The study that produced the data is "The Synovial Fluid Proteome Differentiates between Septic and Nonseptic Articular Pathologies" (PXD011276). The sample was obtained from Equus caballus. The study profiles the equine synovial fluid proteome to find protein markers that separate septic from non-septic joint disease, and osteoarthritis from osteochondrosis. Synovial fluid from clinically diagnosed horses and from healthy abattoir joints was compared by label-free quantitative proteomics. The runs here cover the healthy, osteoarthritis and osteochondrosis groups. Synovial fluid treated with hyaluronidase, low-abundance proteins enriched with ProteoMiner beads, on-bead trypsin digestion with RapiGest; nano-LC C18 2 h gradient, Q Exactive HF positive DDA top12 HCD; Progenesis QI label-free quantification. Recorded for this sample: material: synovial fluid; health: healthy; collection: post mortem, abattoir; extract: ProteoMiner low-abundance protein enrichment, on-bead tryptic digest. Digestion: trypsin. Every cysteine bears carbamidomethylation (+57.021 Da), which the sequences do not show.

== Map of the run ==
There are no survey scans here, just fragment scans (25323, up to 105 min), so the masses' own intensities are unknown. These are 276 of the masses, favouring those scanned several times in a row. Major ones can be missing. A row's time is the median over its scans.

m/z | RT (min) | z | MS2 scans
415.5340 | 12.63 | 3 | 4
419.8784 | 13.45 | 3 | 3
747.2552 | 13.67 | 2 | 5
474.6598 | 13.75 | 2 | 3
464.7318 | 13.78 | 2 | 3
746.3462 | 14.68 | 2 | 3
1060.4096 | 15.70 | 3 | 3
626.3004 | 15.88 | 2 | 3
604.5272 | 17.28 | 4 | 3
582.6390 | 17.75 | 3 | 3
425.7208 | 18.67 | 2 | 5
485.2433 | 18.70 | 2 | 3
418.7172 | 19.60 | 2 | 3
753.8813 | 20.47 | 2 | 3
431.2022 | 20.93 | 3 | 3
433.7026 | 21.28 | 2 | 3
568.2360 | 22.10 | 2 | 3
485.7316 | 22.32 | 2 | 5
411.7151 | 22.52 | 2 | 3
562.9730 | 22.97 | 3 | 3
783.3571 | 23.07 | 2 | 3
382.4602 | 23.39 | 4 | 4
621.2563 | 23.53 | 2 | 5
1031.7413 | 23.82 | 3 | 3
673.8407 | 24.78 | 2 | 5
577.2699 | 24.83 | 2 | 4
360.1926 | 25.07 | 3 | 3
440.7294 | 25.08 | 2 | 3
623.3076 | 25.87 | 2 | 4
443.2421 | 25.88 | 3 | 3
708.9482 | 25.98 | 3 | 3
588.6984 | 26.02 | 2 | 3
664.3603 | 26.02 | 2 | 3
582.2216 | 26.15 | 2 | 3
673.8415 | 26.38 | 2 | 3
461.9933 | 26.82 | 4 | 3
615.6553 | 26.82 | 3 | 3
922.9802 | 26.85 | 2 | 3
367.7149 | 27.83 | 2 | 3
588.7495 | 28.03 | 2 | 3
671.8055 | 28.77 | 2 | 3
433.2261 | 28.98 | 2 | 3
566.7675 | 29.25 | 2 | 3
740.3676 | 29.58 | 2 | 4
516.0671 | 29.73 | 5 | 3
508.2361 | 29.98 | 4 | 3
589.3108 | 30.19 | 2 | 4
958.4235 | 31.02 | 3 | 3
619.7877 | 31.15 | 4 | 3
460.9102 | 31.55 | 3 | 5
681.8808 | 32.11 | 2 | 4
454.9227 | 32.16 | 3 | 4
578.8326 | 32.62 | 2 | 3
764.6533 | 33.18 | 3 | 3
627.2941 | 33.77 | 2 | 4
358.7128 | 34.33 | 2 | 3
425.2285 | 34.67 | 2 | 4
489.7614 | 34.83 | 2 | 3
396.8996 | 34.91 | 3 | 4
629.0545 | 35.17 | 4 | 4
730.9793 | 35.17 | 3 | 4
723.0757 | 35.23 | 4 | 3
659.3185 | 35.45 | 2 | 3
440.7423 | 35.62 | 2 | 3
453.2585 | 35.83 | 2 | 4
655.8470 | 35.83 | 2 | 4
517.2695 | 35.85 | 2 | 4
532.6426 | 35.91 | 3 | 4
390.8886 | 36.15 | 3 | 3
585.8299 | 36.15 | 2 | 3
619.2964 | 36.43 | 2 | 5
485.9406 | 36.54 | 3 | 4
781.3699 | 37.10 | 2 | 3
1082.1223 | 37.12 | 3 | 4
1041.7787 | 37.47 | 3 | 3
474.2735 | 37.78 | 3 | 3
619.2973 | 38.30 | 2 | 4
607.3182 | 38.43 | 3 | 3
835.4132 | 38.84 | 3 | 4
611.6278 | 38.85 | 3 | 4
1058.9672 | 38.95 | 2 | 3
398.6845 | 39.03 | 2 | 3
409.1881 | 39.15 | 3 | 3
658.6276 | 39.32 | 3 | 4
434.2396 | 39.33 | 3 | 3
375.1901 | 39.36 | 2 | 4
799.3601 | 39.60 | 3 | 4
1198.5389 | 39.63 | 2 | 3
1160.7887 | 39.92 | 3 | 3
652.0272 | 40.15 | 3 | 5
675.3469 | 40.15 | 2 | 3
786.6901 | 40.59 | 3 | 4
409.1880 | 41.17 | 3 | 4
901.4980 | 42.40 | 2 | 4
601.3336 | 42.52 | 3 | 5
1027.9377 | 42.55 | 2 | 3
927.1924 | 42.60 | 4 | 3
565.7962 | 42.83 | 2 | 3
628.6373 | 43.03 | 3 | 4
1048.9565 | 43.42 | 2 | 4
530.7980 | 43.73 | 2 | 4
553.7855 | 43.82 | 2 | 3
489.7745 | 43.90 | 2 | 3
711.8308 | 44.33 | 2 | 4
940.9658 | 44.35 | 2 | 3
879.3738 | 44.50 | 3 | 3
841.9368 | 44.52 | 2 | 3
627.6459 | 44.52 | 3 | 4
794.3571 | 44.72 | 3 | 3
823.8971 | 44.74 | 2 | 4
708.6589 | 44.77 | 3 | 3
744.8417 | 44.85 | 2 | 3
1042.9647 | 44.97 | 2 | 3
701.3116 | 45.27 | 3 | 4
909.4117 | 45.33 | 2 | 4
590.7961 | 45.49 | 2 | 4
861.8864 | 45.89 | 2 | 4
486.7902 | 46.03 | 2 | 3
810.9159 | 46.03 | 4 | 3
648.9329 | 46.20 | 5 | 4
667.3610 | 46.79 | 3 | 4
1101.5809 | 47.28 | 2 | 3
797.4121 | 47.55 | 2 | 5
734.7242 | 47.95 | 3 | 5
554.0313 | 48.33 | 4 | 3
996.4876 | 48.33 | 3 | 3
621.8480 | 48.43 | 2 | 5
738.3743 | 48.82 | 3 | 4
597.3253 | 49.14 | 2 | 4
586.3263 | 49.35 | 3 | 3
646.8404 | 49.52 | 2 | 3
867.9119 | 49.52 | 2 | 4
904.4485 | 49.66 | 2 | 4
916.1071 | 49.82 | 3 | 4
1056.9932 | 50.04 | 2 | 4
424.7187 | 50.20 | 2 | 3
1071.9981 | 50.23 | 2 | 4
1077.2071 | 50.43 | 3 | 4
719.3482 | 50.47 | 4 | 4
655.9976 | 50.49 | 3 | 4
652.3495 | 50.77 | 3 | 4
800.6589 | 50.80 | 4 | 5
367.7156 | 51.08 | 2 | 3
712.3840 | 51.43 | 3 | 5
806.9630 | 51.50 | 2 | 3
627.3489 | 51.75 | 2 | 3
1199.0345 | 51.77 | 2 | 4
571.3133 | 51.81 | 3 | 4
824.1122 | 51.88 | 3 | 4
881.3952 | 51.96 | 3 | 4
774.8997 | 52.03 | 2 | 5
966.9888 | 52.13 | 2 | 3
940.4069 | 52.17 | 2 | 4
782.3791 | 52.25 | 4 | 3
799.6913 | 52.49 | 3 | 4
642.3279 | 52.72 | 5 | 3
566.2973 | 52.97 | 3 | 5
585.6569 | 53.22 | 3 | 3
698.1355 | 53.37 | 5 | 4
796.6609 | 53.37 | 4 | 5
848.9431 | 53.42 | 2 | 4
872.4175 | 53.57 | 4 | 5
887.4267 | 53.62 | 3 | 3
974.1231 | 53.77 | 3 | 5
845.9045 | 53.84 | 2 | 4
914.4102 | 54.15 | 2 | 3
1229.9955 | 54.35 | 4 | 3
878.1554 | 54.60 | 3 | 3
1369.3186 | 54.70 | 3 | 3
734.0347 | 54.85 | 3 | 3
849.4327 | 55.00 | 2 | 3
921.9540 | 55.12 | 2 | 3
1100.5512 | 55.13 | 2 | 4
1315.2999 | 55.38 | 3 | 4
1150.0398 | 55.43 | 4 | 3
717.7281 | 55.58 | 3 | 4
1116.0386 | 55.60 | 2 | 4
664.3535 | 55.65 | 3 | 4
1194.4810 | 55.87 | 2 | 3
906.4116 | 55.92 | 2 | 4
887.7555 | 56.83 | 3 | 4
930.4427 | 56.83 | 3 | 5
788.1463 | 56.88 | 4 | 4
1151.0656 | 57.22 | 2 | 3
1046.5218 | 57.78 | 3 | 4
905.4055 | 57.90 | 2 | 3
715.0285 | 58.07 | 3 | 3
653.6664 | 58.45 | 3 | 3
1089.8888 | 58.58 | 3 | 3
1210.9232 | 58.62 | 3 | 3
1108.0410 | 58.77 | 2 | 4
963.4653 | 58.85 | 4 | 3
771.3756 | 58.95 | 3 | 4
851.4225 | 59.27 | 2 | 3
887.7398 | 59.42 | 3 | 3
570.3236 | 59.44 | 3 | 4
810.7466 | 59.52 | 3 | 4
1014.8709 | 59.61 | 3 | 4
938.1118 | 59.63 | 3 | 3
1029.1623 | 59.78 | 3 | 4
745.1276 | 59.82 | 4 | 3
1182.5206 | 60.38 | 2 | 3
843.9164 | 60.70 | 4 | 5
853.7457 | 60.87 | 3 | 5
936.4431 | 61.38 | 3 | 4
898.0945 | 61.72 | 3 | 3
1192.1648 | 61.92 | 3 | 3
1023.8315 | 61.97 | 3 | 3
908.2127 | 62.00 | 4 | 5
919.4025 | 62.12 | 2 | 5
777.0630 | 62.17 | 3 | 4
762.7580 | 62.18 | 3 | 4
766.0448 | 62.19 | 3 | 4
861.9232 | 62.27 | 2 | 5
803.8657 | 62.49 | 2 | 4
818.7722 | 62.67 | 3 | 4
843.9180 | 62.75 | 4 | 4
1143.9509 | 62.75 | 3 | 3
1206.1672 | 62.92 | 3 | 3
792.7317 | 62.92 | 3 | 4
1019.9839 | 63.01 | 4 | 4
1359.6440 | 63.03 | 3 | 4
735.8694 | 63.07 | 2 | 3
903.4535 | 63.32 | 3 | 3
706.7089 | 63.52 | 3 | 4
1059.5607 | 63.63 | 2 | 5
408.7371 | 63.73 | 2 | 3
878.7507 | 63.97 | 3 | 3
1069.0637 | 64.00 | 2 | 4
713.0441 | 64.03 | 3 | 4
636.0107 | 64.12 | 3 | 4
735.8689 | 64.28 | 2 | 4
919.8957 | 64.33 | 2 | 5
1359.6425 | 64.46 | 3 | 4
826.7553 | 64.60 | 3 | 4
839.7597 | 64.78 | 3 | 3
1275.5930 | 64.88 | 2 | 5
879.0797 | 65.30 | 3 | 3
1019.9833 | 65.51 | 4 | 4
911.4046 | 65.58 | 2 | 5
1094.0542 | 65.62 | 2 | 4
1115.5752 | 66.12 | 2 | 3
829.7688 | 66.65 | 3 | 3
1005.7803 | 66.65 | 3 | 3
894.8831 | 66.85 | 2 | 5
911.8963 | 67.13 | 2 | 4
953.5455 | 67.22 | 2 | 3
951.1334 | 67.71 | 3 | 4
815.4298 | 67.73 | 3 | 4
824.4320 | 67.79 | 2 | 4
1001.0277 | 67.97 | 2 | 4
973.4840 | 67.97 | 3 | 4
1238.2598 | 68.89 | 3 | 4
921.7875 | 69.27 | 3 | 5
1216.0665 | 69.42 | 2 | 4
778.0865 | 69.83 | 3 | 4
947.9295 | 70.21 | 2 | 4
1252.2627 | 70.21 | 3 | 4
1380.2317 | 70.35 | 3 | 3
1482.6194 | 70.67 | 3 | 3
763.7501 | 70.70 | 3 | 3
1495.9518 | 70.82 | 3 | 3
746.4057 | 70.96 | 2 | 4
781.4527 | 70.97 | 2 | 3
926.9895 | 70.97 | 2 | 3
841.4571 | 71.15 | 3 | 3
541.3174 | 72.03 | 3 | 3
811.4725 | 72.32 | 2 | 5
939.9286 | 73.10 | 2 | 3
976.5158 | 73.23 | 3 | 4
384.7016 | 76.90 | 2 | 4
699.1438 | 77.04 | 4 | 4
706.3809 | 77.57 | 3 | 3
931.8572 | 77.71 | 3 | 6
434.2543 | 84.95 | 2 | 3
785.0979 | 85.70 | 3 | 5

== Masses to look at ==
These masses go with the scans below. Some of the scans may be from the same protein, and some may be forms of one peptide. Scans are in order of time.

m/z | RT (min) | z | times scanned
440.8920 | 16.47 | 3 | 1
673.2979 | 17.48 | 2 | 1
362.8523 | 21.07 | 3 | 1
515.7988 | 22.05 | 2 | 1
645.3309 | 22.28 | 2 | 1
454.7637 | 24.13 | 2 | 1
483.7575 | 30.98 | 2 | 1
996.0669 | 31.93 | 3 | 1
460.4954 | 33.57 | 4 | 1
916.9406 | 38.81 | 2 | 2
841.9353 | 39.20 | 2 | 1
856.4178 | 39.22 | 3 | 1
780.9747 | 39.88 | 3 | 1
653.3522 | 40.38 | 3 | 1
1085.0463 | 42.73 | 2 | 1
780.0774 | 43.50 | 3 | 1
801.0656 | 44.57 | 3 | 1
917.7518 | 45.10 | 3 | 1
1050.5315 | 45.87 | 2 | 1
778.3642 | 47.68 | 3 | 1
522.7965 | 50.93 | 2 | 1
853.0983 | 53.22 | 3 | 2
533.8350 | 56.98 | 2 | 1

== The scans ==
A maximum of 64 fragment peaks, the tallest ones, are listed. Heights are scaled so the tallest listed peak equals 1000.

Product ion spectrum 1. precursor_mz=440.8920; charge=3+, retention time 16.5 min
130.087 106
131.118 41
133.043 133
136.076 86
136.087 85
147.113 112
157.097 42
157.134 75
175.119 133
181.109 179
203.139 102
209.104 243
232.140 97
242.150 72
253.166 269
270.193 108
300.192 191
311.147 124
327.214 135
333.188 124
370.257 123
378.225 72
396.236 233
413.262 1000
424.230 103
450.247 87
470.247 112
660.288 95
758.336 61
Fragment matches: 175.119 [y1] | 232.140 [y2] | 333.188 [y3] | 470.247 [y4] | 758.336 [y6] | 209.104 [b2] | 450.247 [b4] | 181.109 [a2] | 133.043 [immonium C(cam)]
ID: HAIQLCQHTGR, probability 0.99
From: Coiled-coil domain-containing protein 22 (CCDC22, A0A9L0RIZ7)

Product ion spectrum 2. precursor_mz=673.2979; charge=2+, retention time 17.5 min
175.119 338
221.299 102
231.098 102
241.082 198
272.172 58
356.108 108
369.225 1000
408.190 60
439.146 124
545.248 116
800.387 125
Fragment matches: 175.119 [y1] | 272.172 [y2] | 369.225 [y3] | 800.387 [y8] | 241.082 [b2-H2O] | 356.108 [b3-H2O] | 231.098 [a2]
ID: EEDTATGTGDPPR, probability 0.90
From: Ubiquitin carboxyl-terminal hydrolase (USP5, A0A9L0TL35)

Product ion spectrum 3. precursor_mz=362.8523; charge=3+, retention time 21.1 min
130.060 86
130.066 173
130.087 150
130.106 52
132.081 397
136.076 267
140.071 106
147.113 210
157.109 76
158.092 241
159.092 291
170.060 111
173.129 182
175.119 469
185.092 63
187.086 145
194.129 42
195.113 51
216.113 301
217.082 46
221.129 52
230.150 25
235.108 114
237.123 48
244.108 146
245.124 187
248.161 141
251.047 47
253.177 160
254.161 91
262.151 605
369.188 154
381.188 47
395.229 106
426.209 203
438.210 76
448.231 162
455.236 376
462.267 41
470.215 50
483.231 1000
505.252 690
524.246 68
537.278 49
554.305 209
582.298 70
Fragment matches: 175.119 [y1] | 262.151 [y2] | 448.231 [y3] | 505.252 [y4] | 254.161 [b2] | 369.188 [b3] | 426.209 [b4] | 483.231 [b5] | 582.298 [b6] | 157.109 [y1-H2O] | 158.092 [y1-NH3] | 245.124 [y2-NH3] | 455.236 [a5] | 554.305 [a6] | 216.113 [internal GW-CO] | 244.108 [internal GW] | 159.092 [immonium W]
ID: RPDGGVGWSR, probability 0.99
From: Endosialin (CD248, A0A3Q2HA78)

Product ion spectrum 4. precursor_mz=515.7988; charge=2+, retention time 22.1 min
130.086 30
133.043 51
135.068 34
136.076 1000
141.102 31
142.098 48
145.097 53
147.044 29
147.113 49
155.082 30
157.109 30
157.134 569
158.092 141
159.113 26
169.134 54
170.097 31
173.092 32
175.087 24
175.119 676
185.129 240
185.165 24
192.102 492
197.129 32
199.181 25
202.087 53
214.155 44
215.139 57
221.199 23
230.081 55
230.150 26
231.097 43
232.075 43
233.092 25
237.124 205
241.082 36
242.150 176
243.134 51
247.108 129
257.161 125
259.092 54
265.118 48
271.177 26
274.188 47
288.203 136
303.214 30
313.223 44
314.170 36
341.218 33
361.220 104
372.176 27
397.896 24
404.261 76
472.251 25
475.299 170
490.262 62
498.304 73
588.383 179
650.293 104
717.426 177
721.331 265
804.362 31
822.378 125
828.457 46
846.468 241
Fragment matches: 175.119 [y1] | 303.214 [y2] | 404.261 [y3] | 475.299 [y4] | 588.383 [y5] | 717.426 [y6] | 846.468 [y7] | 185.129 [b2] | 314.170 [b3] | 157.109 [y1-H2O] | 158.092 [y1-NH3] | 828.457 [y7-H2O] | 157.134 [a2] | 372.176 [internal LEE]
ID: ALEELATKR, probability 0.99
From: Tubulin polymerization-promoting protein family member 3 (TPPP3, A0A9L0T629)

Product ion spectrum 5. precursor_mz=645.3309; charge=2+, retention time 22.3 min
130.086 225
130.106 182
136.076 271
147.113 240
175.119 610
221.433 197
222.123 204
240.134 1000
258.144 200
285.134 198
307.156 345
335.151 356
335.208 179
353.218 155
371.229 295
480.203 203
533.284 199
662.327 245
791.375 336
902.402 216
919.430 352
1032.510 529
Fragment matches: 175.119 [y1] | 533.284 [y4] | 662.327 [y5] | 791.375 [y6] | 919.430 [y7] | 1032.510 [y8] | 258.144 [b2] | 371.229 [b3] | 902.402 [y7-NH3] | 240.134 [b2-H2O] | 353.218 [b3-H2O]
ID: EKLQEEMVQR, probability 0.99
From: Vimentin (VIM, F7B5C4)

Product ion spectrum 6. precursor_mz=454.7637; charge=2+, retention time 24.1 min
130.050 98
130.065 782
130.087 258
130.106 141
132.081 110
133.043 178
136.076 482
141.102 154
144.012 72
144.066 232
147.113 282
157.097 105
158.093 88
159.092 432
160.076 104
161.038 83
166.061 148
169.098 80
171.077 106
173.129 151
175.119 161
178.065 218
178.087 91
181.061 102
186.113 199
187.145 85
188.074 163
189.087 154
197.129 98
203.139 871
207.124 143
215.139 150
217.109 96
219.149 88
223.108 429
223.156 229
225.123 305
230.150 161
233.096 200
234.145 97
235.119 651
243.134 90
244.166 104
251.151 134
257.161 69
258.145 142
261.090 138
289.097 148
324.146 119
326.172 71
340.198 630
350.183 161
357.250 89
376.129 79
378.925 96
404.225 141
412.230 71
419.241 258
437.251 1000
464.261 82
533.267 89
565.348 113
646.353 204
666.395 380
Fragment matches: 175.119 [y1] | 437.251 [y3] | 565.348 [y4] | 666.395 [y5] | 243.134 [b2] | 158.093 [y1-NH3] | 419.241 [y3-H2O] | 225.123 [b2-H2O] | 326.172 [b3-H2O] | 215.139 [a2] | 136.076 [immonium Y]
ID: ELTKVYR, probability 0.60
From: P-type phospholipid transporter (ABCA1, A0A3Q2I6D9), if the peptide is right

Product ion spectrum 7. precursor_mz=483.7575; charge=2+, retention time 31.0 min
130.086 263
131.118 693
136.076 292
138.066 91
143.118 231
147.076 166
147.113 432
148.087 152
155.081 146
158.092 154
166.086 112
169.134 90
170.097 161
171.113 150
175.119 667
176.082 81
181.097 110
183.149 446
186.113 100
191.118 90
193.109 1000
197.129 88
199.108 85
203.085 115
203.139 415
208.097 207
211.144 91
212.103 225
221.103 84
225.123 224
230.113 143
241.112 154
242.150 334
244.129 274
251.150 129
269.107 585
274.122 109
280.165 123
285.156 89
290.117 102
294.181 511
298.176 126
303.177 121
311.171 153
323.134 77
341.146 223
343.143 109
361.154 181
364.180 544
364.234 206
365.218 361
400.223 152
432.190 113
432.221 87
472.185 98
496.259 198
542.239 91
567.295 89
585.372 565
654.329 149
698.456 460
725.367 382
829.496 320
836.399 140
Fragment matches: 147.113 [y1] | 294.181 [y2] | 365.218 [y3] | 496.259 [y4] | 567.295 [y5] | 654.329 [y6] | 725.367 [y7] | 242.150 [b2] | 400.223 [b4] | 130.086 [y1-NH3] | 836.399 [y8-NH3] | 225.123 [b2-NH3] | 212.103 [internal ASA-H2O] | 230.113 [internal ASA] | 274.122 [internal AMA] | 290.117 [internal SAM] | 361.154 [internal ASAM]
ID: IQASAMAFK, probability 0.99
From: Transgelin (TAGLN2, F6QXN5)

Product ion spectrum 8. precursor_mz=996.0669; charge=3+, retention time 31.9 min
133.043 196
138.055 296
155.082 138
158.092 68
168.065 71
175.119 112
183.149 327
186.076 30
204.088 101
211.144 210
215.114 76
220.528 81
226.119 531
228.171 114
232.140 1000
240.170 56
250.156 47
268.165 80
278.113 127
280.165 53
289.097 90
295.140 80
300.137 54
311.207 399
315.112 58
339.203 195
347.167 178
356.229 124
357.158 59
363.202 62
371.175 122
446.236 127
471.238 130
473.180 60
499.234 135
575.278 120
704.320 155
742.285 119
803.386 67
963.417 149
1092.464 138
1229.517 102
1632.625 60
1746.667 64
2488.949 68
Fragment matches: 175.119 [y1] | 232.140 [y2] | 347.167 [y3] | 446.236 [y4] | 575.278 [y5] | 704.320 [y6] | 803.386 [y7] | 963.417 [y8] | 1092.464 [y9] | 1229.517 [y10] | 1632.625 [y14] | 1746.667 [y15] | 226.119 [b3] | 339.203 [b4] | 499.234 [b5] | 158.092 [y1-NH3] | 215.114 [y2-NH3] | 311.207 [a4] | 471.238 [a5] | 155.082 [internal GP] | 183.149 [internal PL-CO] | 211.144 [internal PL] | 268.165 [internal GPL] | 315.112 [internal CPG] | 371.175 [internal PLC] | 473.180 [internal PGTGC] | 133.043 [immonium C(cam)]
ID: AGPLCPGTGCGPDNGGCEHECVEEVDGR, probability 0.99
From: Endosialin (CD248, A0A3Q2HA78)

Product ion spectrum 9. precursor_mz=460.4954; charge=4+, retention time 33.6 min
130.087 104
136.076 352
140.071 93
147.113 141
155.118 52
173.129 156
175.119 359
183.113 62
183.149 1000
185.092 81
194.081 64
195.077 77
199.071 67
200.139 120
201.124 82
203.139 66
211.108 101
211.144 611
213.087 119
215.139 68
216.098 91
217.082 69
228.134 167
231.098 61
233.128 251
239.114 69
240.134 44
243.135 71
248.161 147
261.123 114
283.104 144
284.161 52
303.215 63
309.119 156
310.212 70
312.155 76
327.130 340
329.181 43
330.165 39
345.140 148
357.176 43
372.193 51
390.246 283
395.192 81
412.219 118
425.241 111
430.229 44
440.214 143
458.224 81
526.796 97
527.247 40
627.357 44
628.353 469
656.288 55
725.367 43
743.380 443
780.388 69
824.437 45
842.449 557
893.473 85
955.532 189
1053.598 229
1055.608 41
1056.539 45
Fragment matches: 175.119 [y1] | 303.215 [y2] | 390.246 [y3] | 628.353 [y5] | 743.380 [y6] | 372.193 [y6++] | 842.449 [y7] | 955.532 [y8] | 526.796 [y9++] | 231.098 [b2] | 345.140 [b3] | 458.224 [b4] | 725.367 [b13++] | 824.437 [y7-H2O] | 213.087 [b2-H2O] | 327.130 [b3-H2O] | 440.214 [b4-H2O] | 656.288 [b6-H2O] | 430.229 [a4] | 310.212 [internal PLV] | 312.155 [internal LES-H2O] | 329.181 [internal TNL] | 330.165 [internal LES] | 357.176 [internal NLE] | 425.241 [internal PLVD]
ID: ETNLESLPLVDTHSKR, probability 0.99
From: Vimentin (VIM, F7B5C4)

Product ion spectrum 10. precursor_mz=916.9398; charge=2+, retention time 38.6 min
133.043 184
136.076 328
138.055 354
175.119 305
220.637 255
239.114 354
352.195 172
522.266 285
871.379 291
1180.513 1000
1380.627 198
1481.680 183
Fragment matches: 175.119 [y1] | 871.379 [y6] | 1180.513 [y9] | 1380.627 [y11] | 1481.680 [y12] | 352.195 [b3] | 522.266 [b5-H2O] | 239.114 [internal TH] | 133.043 [immonium C(cam)] | 136.076 [immonium Y]
ID: LTHTSLPPDMYECLR, probability 0.90
From: Lumican (LUM, A0A9L0T021)

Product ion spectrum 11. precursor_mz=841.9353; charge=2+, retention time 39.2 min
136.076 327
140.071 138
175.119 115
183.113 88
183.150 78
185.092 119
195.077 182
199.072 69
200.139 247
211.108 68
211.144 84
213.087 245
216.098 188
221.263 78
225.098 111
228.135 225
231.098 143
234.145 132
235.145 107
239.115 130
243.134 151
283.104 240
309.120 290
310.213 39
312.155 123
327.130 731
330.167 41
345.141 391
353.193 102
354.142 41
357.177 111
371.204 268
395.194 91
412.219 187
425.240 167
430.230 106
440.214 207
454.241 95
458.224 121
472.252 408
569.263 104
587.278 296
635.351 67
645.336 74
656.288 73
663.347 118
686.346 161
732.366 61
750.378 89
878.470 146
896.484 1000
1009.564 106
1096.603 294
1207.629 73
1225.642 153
Against scan 9, this peptide measures about 156.10 Da lighter. Recurring here: that scan's b2, b3 and b4. Shifted by that mass: scan 9's y3 to 234.145 (y2 here), y5 to 472.252 (y4 here), y7 to 686.346 (y6 here).
Fragment matches: 234.145 [y2] | 371.204 [y3] | 472.252 [y4] | 686.346 [y6] | 896.484 [y8] | 1009.564 [y9] | 1225.642 [y11] | 231.098 [b2] | 345.141 [b3] | 458.224 [b4] | 353.193 [y3-H2O] | 454.241 [y4-H2O] | 878.470 [y8-H2O] | 1207.629 [y11-H2O] | 213.087 [b2-H2O] | 327.130 [b3-H2O] | 440.214 [b4-H2O] | 569.263 [b5-H2O] | 656.288 [b6-H2O] | 430.230 [a4] | 183.150 [internal LP-CO] | 200.139 [internal NL-CO] | 211.144 [internal LP] | 216.098 [internal TN] | 225.098 [internal HS] | 228.135 [internal NL] | 239.115 [internal TH] | 243.134 [internal LE] | 310.213 [internal PLV] | 312.155 [internal LES-H2O] | 330.167 [internal LES] | 354.142 [internal DTH] | 357.177 [internal NLE] | 425.240 [internal PLVD] | 663.347 [internal PLVDTH]
ID: ETNLESLPLVDTHSK, probability 0.99
From: Vimentin (VIM, F7B5C4)

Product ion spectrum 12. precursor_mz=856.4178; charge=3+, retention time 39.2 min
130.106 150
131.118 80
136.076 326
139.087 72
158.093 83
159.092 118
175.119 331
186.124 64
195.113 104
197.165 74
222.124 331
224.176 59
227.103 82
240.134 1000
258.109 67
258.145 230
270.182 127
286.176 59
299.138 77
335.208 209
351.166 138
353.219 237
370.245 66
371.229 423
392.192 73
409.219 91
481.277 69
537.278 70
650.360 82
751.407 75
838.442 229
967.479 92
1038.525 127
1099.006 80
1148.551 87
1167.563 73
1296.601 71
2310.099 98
Compared with scan 5, this peptide measures about 1277.58 Da heavier. The peaks in common include scan 5's b2, b3 and y1. Moved by the same mass: that scan's y8 to 2310.099 (y19 here).
Fragment matches: 175.119 [y1] | 409.219 [y3] | 537.278 [y4] | 650.360 [y5] | 751.407 [y6] | 838.442 [y7] | 967.479 [y8] | 1038.525 [y9] | 1167.563 [y10] | 1296.601 [y11] | 1099.006 [y18++] | 2310.099 [y19] | 258.145 [b2] | 371.229 [b3] | 158.093 [y1-NH3] | 392.192 [y3-NH3] | 240.134 [b2-H2O] | 353.219 [b3-H2O] | 481.277 [b4-H2O] | 258.109 [internal QE] | 370.245 [internal KLQ]
ID: EKLQEEMVQREEAESTLQSFR, probability 0.99
From: Vimentin (VIM, F7B5C4)

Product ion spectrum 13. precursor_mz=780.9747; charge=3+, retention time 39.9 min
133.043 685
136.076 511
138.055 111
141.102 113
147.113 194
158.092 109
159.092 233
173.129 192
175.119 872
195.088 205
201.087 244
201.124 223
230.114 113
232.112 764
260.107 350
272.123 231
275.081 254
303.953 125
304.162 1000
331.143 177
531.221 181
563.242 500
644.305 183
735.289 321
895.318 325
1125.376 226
Fragment matches: 175.119 [y1] | 304.162 [y2] | 563.242 [y5] | 735.289 [y7] | 895.318 [y8] | 1125.376 [y10] | 260.107 [b2] | 331.143 [b3] | 531.221 [b5] | 644.305 [b6] | 158.092 [y1-NH3] | 133.043 [a1] | 232.112 [a2] | 201.087 [internal AE] | 272.123 [internal AEA] | 275.081 [internal CN]
ID: CVAEALLCNGQDDCGDGSDER, probability 0.99
From: Prolow-density lipoprotein receptor-related protein 1 (LRP1, F6PMY4)

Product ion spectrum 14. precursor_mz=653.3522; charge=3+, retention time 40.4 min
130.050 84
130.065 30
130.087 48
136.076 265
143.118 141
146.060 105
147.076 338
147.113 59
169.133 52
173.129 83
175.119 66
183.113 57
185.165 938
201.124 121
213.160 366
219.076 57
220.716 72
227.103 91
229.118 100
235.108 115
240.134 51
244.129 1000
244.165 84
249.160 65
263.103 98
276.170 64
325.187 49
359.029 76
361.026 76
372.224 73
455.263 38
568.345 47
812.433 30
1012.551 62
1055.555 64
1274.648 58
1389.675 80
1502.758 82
Fragment matches: 147.076 [y1] | 244.129 [y2] | 372.224 [y3] | 1055.555 [y9] | 213.160 [b2] | 130.050 [y1-NH3] | 227.103 [y2-NH3] | 185.165 [a2] | 173.129 [internal SI-CO] | 183.113 [internal SI-H2O] | 201.124 [internal SI] | 229.118 [internal ID] | 235.108 [internal DF-CO] | 263.103 [internal DF] | 455.263 [internal PTQK]
ID: IVIDFDSINSRPTQKPQ, probability 0.90
From: Deoxycytidylate deaminase (DCTD, A0A9L0R4B8)

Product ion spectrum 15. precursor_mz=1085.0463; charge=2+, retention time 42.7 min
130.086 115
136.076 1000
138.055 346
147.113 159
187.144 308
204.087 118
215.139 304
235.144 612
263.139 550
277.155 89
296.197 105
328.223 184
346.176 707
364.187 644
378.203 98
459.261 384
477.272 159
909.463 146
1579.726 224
Fragment matches: 147.113 [y1] | 909.463 [y8] | 1579.726 [y13] | 263.139 [b2] | 364.187 [b3] | 477.272 [b4] | 130.086 [y1-NH3] | 346.176 [b3-H2O] | 459.261 [b4-H2O] | 235.144 [a2] | 187.144 [internal TL-CO] | 215.139 [internal TL] | 277.155 [internal IY] | 328.223 [internal TLI] | 378.203 [internal IYT] | 136.076 [immonium Y]
ID: YVTLIYTNYEAGKEDYVK, probability 0.90
From: Glutathione S-transferase (LOC100053249, F6VSN2)

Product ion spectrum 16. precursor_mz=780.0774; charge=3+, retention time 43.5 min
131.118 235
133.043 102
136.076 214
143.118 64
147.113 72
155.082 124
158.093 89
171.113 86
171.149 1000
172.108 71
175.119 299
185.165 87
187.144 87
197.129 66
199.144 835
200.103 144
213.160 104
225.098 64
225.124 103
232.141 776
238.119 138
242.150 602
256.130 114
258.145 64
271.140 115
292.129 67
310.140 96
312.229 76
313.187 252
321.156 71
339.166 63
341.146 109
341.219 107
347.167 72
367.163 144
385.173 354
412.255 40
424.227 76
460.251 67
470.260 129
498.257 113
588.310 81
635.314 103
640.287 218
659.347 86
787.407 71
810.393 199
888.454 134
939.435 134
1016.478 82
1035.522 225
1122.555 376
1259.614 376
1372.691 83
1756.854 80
Fragment matches: 175.119 [y1] | 232.141 [y2] | 347.167 [y3] | 460.251 [y4] | 588.310 [y5] | 659.347 [y6] | 787.407 [y7] | 888.454 [y8] | 1035.522 [y9] | 1122.555 [y10] | 1259.614 [y11] | 1372.691 [y12] | 1756.854 [y16] | 199.144 [b2] | 312.229 [b3] | 158.093 [y1-NH3] | 171.149 [a2] | 155.082 [internal PG] | 172.108 [internal QA-CO] | 185.165 [internal VL-CO] | 200.103 [internal QA] | 213.160 [internal VL] | 225.098 [internal HS] | 238.119 [internal PGT-H2O] | 242.150 [internal LQ] | 256.130 [internal PGT] | 271.140 [internal QAA] | 313.187 [internal LQA] | 341.219 [internal VLQ] | 385.173 [internal PGTE] | 412.255 [internal VLQA] | 498.257 [internal PGTEI] | 635.314 [internal PGTEIH]
ID: VVLQAAPGTEIHSFTQAQLDGR, probability 0.99
From: Chondroitin sulfate proteoglycan 4 (CSPG4, F6T201)

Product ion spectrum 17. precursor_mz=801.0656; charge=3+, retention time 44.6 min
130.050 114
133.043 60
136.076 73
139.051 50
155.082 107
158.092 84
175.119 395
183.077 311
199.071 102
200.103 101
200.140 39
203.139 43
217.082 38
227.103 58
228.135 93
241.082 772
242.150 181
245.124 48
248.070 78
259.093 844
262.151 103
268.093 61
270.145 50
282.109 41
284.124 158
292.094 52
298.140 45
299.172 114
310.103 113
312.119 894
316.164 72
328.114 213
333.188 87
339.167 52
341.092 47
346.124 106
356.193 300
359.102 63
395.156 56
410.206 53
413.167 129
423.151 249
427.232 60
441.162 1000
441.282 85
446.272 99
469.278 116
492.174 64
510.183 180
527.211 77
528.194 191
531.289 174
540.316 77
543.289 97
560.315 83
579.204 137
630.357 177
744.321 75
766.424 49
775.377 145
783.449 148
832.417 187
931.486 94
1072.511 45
Fragment matches: 175.119 [y1] | 262.151 [y2] | 531.289 [y5] | 630.357 [y6] | 832.417 [y8] | 931.486 [y9] | 775.377 [b6] | 1072.511 [b9] | 158.092 [y1-NH3] | 245.124 [y2-NH3]
ID: FTFHLEPEAQAAQVSDVPATSR, probability 0.90
From: Coiled-coil domain-containing protein 22 (CCDC22, A0A9L0RIZ7)

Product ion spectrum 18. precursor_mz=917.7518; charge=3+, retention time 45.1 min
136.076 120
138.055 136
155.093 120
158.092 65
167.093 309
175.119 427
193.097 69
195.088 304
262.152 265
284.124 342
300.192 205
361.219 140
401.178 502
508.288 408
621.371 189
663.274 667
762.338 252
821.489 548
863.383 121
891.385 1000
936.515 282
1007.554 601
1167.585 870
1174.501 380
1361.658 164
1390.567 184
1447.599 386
Fragment matches: 175.119 [y1] | 262.152 [y2] | 361.219 [y3] | 508.288 [y4] | 621.371 [y5] | 821.489 [y7] | 936.515 [y8] | 1007.554 [y9] | 1167.585 [y10] | 1361.658 [y12] | 401.178 [b3] | 663.274 [b5] | 762.338 [b6] | 891.385 [b7] | 1174.501 [b10] | 1390.567 [b12] | 1447.599 [b13] | 158.092 [y1-NH3] | 863.383 [a7] | 167.093 [internal GH-CO] | 195.088 [internal GH] | 284.124 [internal PAD]
ID: REDFDVEPADSEGHCADSLIFVSR, probability 0.99
From: Complement C1s subcomponent (C1S, A0A9L0SXE9)

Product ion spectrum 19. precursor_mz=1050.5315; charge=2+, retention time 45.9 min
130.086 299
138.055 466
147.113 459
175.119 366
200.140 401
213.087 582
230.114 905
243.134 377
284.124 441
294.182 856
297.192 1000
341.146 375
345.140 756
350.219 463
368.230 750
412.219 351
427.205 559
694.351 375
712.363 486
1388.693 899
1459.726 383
Fragment matches: 147.113 [y1] | 294.182 [y2] | 1388.693 [y12] | 1459.726 [y13] | 230.114 [b2] | 345.140 [b3] | 712.363 [b7] | 130.086 [y1-NH3] | 213.087 [b2-NH3] | 694.351 [b7-H2O] | 200.140 [internal AK] | 243.134 [internal LE] | 284.124 [internal DPA] | 297.192 [internal PAK] | 341.146 [internal QDP] | 368.230 [internal PAKA] | 412.219 [internal DPAK]
ID: TQDPAKAPDSPDVLEIEFK, probability 0.90
From: Argininosuccinate synthase (ASS1, A0A3Q2HRU5)

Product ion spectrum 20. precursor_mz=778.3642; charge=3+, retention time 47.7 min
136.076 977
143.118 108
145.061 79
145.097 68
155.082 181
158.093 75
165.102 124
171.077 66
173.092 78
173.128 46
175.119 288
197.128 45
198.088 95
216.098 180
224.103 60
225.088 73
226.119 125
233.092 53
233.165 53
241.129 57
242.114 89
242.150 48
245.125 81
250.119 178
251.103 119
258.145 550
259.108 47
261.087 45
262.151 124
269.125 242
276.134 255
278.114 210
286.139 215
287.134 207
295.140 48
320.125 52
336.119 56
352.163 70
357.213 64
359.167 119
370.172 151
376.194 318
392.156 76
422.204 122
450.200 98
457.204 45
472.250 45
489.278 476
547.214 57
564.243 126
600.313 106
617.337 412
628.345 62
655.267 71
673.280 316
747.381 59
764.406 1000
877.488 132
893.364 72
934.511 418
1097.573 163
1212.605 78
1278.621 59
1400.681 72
Fragment matches: 175.119 [y1] | 262.151 [y2] | 376.194 [y3] | 489.278 [y4] | 617.337 [y5] | 764.406 [y6] | 877.488 [y7] | 934.511 [y8] | 1097.573 [y9] | 1212.605 [y10] | 1400.681 [y12] | 173.092 [b2] | 287.134 [b3] | 450.200 [b4] | 564.243 [b5] | 158.093 [y1-NH3] | 245.125 [y2-NH3] | 359.167 [y3-NH3] | 472.250 [y4-NH3] | 600.313 [y5-NH3] | 747.381 [y6-NH3] | 155.082 [b2-H2O] | 269.125 [b3-H2O] | 547.214 [b5-NH3] | 145.097 [a2] | 422.204 [a4] | 145.061 [internal GS] | 198.088 [internal TN-H2O] | 216.098 [internal TN] | 224.103 [internal PGS-H2O] | 242.114 [internal PGS] | 242.150 [internal QI] | 250.119 [internal NY-CO] | 276.134 [internal FQ] | 278.114 [internal NY] | 336.119 [internal DYG] | 370.172 [internal PGSQ] | 392.156 [internal NYN] | 457.204 [internal PGSQS] | 136.076 [immonium Y]
ID: ATNYNPGSQSTDYGIFQINSR, probability 0.99
From: lysozyme (LYZ, F7CU94)

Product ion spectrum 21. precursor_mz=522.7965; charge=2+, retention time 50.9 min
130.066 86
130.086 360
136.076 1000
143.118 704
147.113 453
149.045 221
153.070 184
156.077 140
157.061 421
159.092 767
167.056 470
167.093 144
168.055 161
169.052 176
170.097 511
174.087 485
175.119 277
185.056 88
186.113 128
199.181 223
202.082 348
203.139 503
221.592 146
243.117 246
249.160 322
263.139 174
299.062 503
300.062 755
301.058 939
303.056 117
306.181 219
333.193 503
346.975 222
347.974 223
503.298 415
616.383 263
Fragment matches: 147.113 [y1] | 333.193 [y2] | 503.298 [y4] | 616.383 [y5] | 202.082 [b2] | 130.086 [y1-NH3] | 185.056 [b2-NH3] | 174.087 [a2] | 159.092 [immonium W]
ID: NSGGLLGLWK, probability 0.99
From: Pleckstrin homology domain containing O2 (PLEKHO2, A0A3Q2I1Y0)

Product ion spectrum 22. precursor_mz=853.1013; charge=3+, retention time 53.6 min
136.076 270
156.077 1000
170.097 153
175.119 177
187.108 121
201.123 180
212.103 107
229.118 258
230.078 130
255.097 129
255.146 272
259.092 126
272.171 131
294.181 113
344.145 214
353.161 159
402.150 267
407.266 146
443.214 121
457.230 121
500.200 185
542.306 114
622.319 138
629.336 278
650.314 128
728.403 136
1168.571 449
Fragment matches: 175.119 [y1] | 272.171 [y2] | 542.306 [y5] | 629.336 [y6] | 728.403 [y7] | 1168.571 [y11] | 229.118 [b2] | 457.230 [b4] | 255.146 [y2-NH3] | 201.123 [a2] | 294.181 [internal PPV] | 344.145 [internal DLD] | 407.266 [internal PPVL] | 443.214 [internal DLDV]
ID: LDLDVPDSGPPVLAPNNDVSAAQPR, probability 0.90
From: Pleckstrin homology domain containing O2 (PLEKHO2, A0A3Q2I1Y0)

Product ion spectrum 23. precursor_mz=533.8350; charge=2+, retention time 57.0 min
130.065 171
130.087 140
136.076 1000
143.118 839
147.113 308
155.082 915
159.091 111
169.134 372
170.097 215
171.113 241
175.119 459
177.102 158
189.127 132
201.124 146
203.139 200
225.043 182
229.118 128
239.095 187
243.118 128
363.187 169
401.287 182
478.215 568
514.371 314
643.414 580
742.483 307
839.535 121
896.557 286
Fragment matches: 175.119 [y1] | 401.287 [y3] | 514.371 [y4] | 643.414 [y5] | 742.483 [y6] | 839.535 [y7] | 896.557 [y8] | 171.113 [b2] | 143.118 [a2]
ID: GLGPVELLLR, probability 0.99
From: Serine/threonine-protein kinase N1 (PKN1, A0A3Q2IB27)

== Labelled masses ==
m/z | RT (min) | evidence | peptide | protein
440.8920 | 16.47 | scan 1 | HAIQLCQHTGR | CCDC22
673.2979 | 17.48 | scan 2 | EEDTATGTGDPPR | USP5
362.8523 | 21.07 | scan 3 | RPDGGVGWSR | CD248
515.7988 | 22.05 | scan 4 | ALEELATKR | TPPP3
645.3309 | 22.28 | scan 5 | EKLQEEMVQR | VIM
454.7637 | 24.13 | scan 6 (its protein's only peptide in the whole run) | ELTKVYR (uncertain) | ABCA1, if the peptide is right (rests on one peptide)
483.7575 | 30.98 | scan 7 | IQASAMAFK | TAGLN2
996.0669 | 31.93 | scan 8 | AGPLCPGTGCGPDNGGCEHECVEEVDGR | CD248
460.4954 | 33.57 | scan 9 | ETNLESLPLVDTHSKR | VIM
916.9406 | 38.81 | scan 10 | LTHTSLPPDMYECLR | LUM
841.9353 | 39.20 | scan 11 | ETNLESLPLVDTHSK | VIM
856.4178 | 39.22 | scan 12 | EKLQEEMVQREEAESTLQSFR | VIM
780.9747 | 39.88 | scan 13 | CVAEALLCNGQDDCGDGSDER | LRP1
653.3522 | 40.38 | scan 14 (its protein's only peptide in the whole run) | IVIDFDSINSRPTQKPQ | DCTD (rests on one peptide)
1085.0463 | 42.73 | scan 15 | YVTLIYTNYEAGKEDYVK | Glutathione S-transferase (F6VSN2)
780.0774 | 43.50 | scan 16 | VVLQAAPGTEIHSFTQAQLDGR | CSPG4
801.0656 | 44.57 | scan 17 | FTFHLEPEAQAAQVSDVPATSR | CCDC22
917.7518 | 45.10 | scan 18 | REDFDVEPADSEGHCADSLIFVSR | C1S
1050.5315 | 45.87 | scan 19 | TQDPAKAPDSPDVLEIEFK | ASS1
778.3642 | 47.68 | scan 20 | ATNYNPGSQSTDYGIFQINSR | LYZ
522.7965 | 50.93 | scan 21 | NSGGLLGLWK | PLEKHO2
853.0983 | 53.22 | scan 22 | LDLDVPDSGPPVLAPNNDVSAAQPR | PLEKHO2
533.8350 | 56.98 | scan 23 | GLGPVELLLR | PKN1

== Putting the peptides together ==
- Scans 1 and 17: 2 peptides of Coiled-coil domain-containing protein 22 (CCDC22, A0A9L0RIZ7). These scans cover residues 282-292 and 371-392 of its 699 residues.
- Scans 3 and 8: 2 peptides of Endosialin (CD248, A0A3Q2HA78). These scans cover residues 216-253 of its 773 residues.
- Scans 5, 9, 11 and 12: 4 peptides of Vimentin (VIM, F7B5C4). These scans cover residues 187-207 and 425-440 of its 471 residues.
- Scans 21 and 22: 2 peptides of Pleckstrin homology domain containing O2 (PLEKHO2, A0A3Q2I1Y0). These scans cover residues 28-37 and 173-197 of its 499 residues.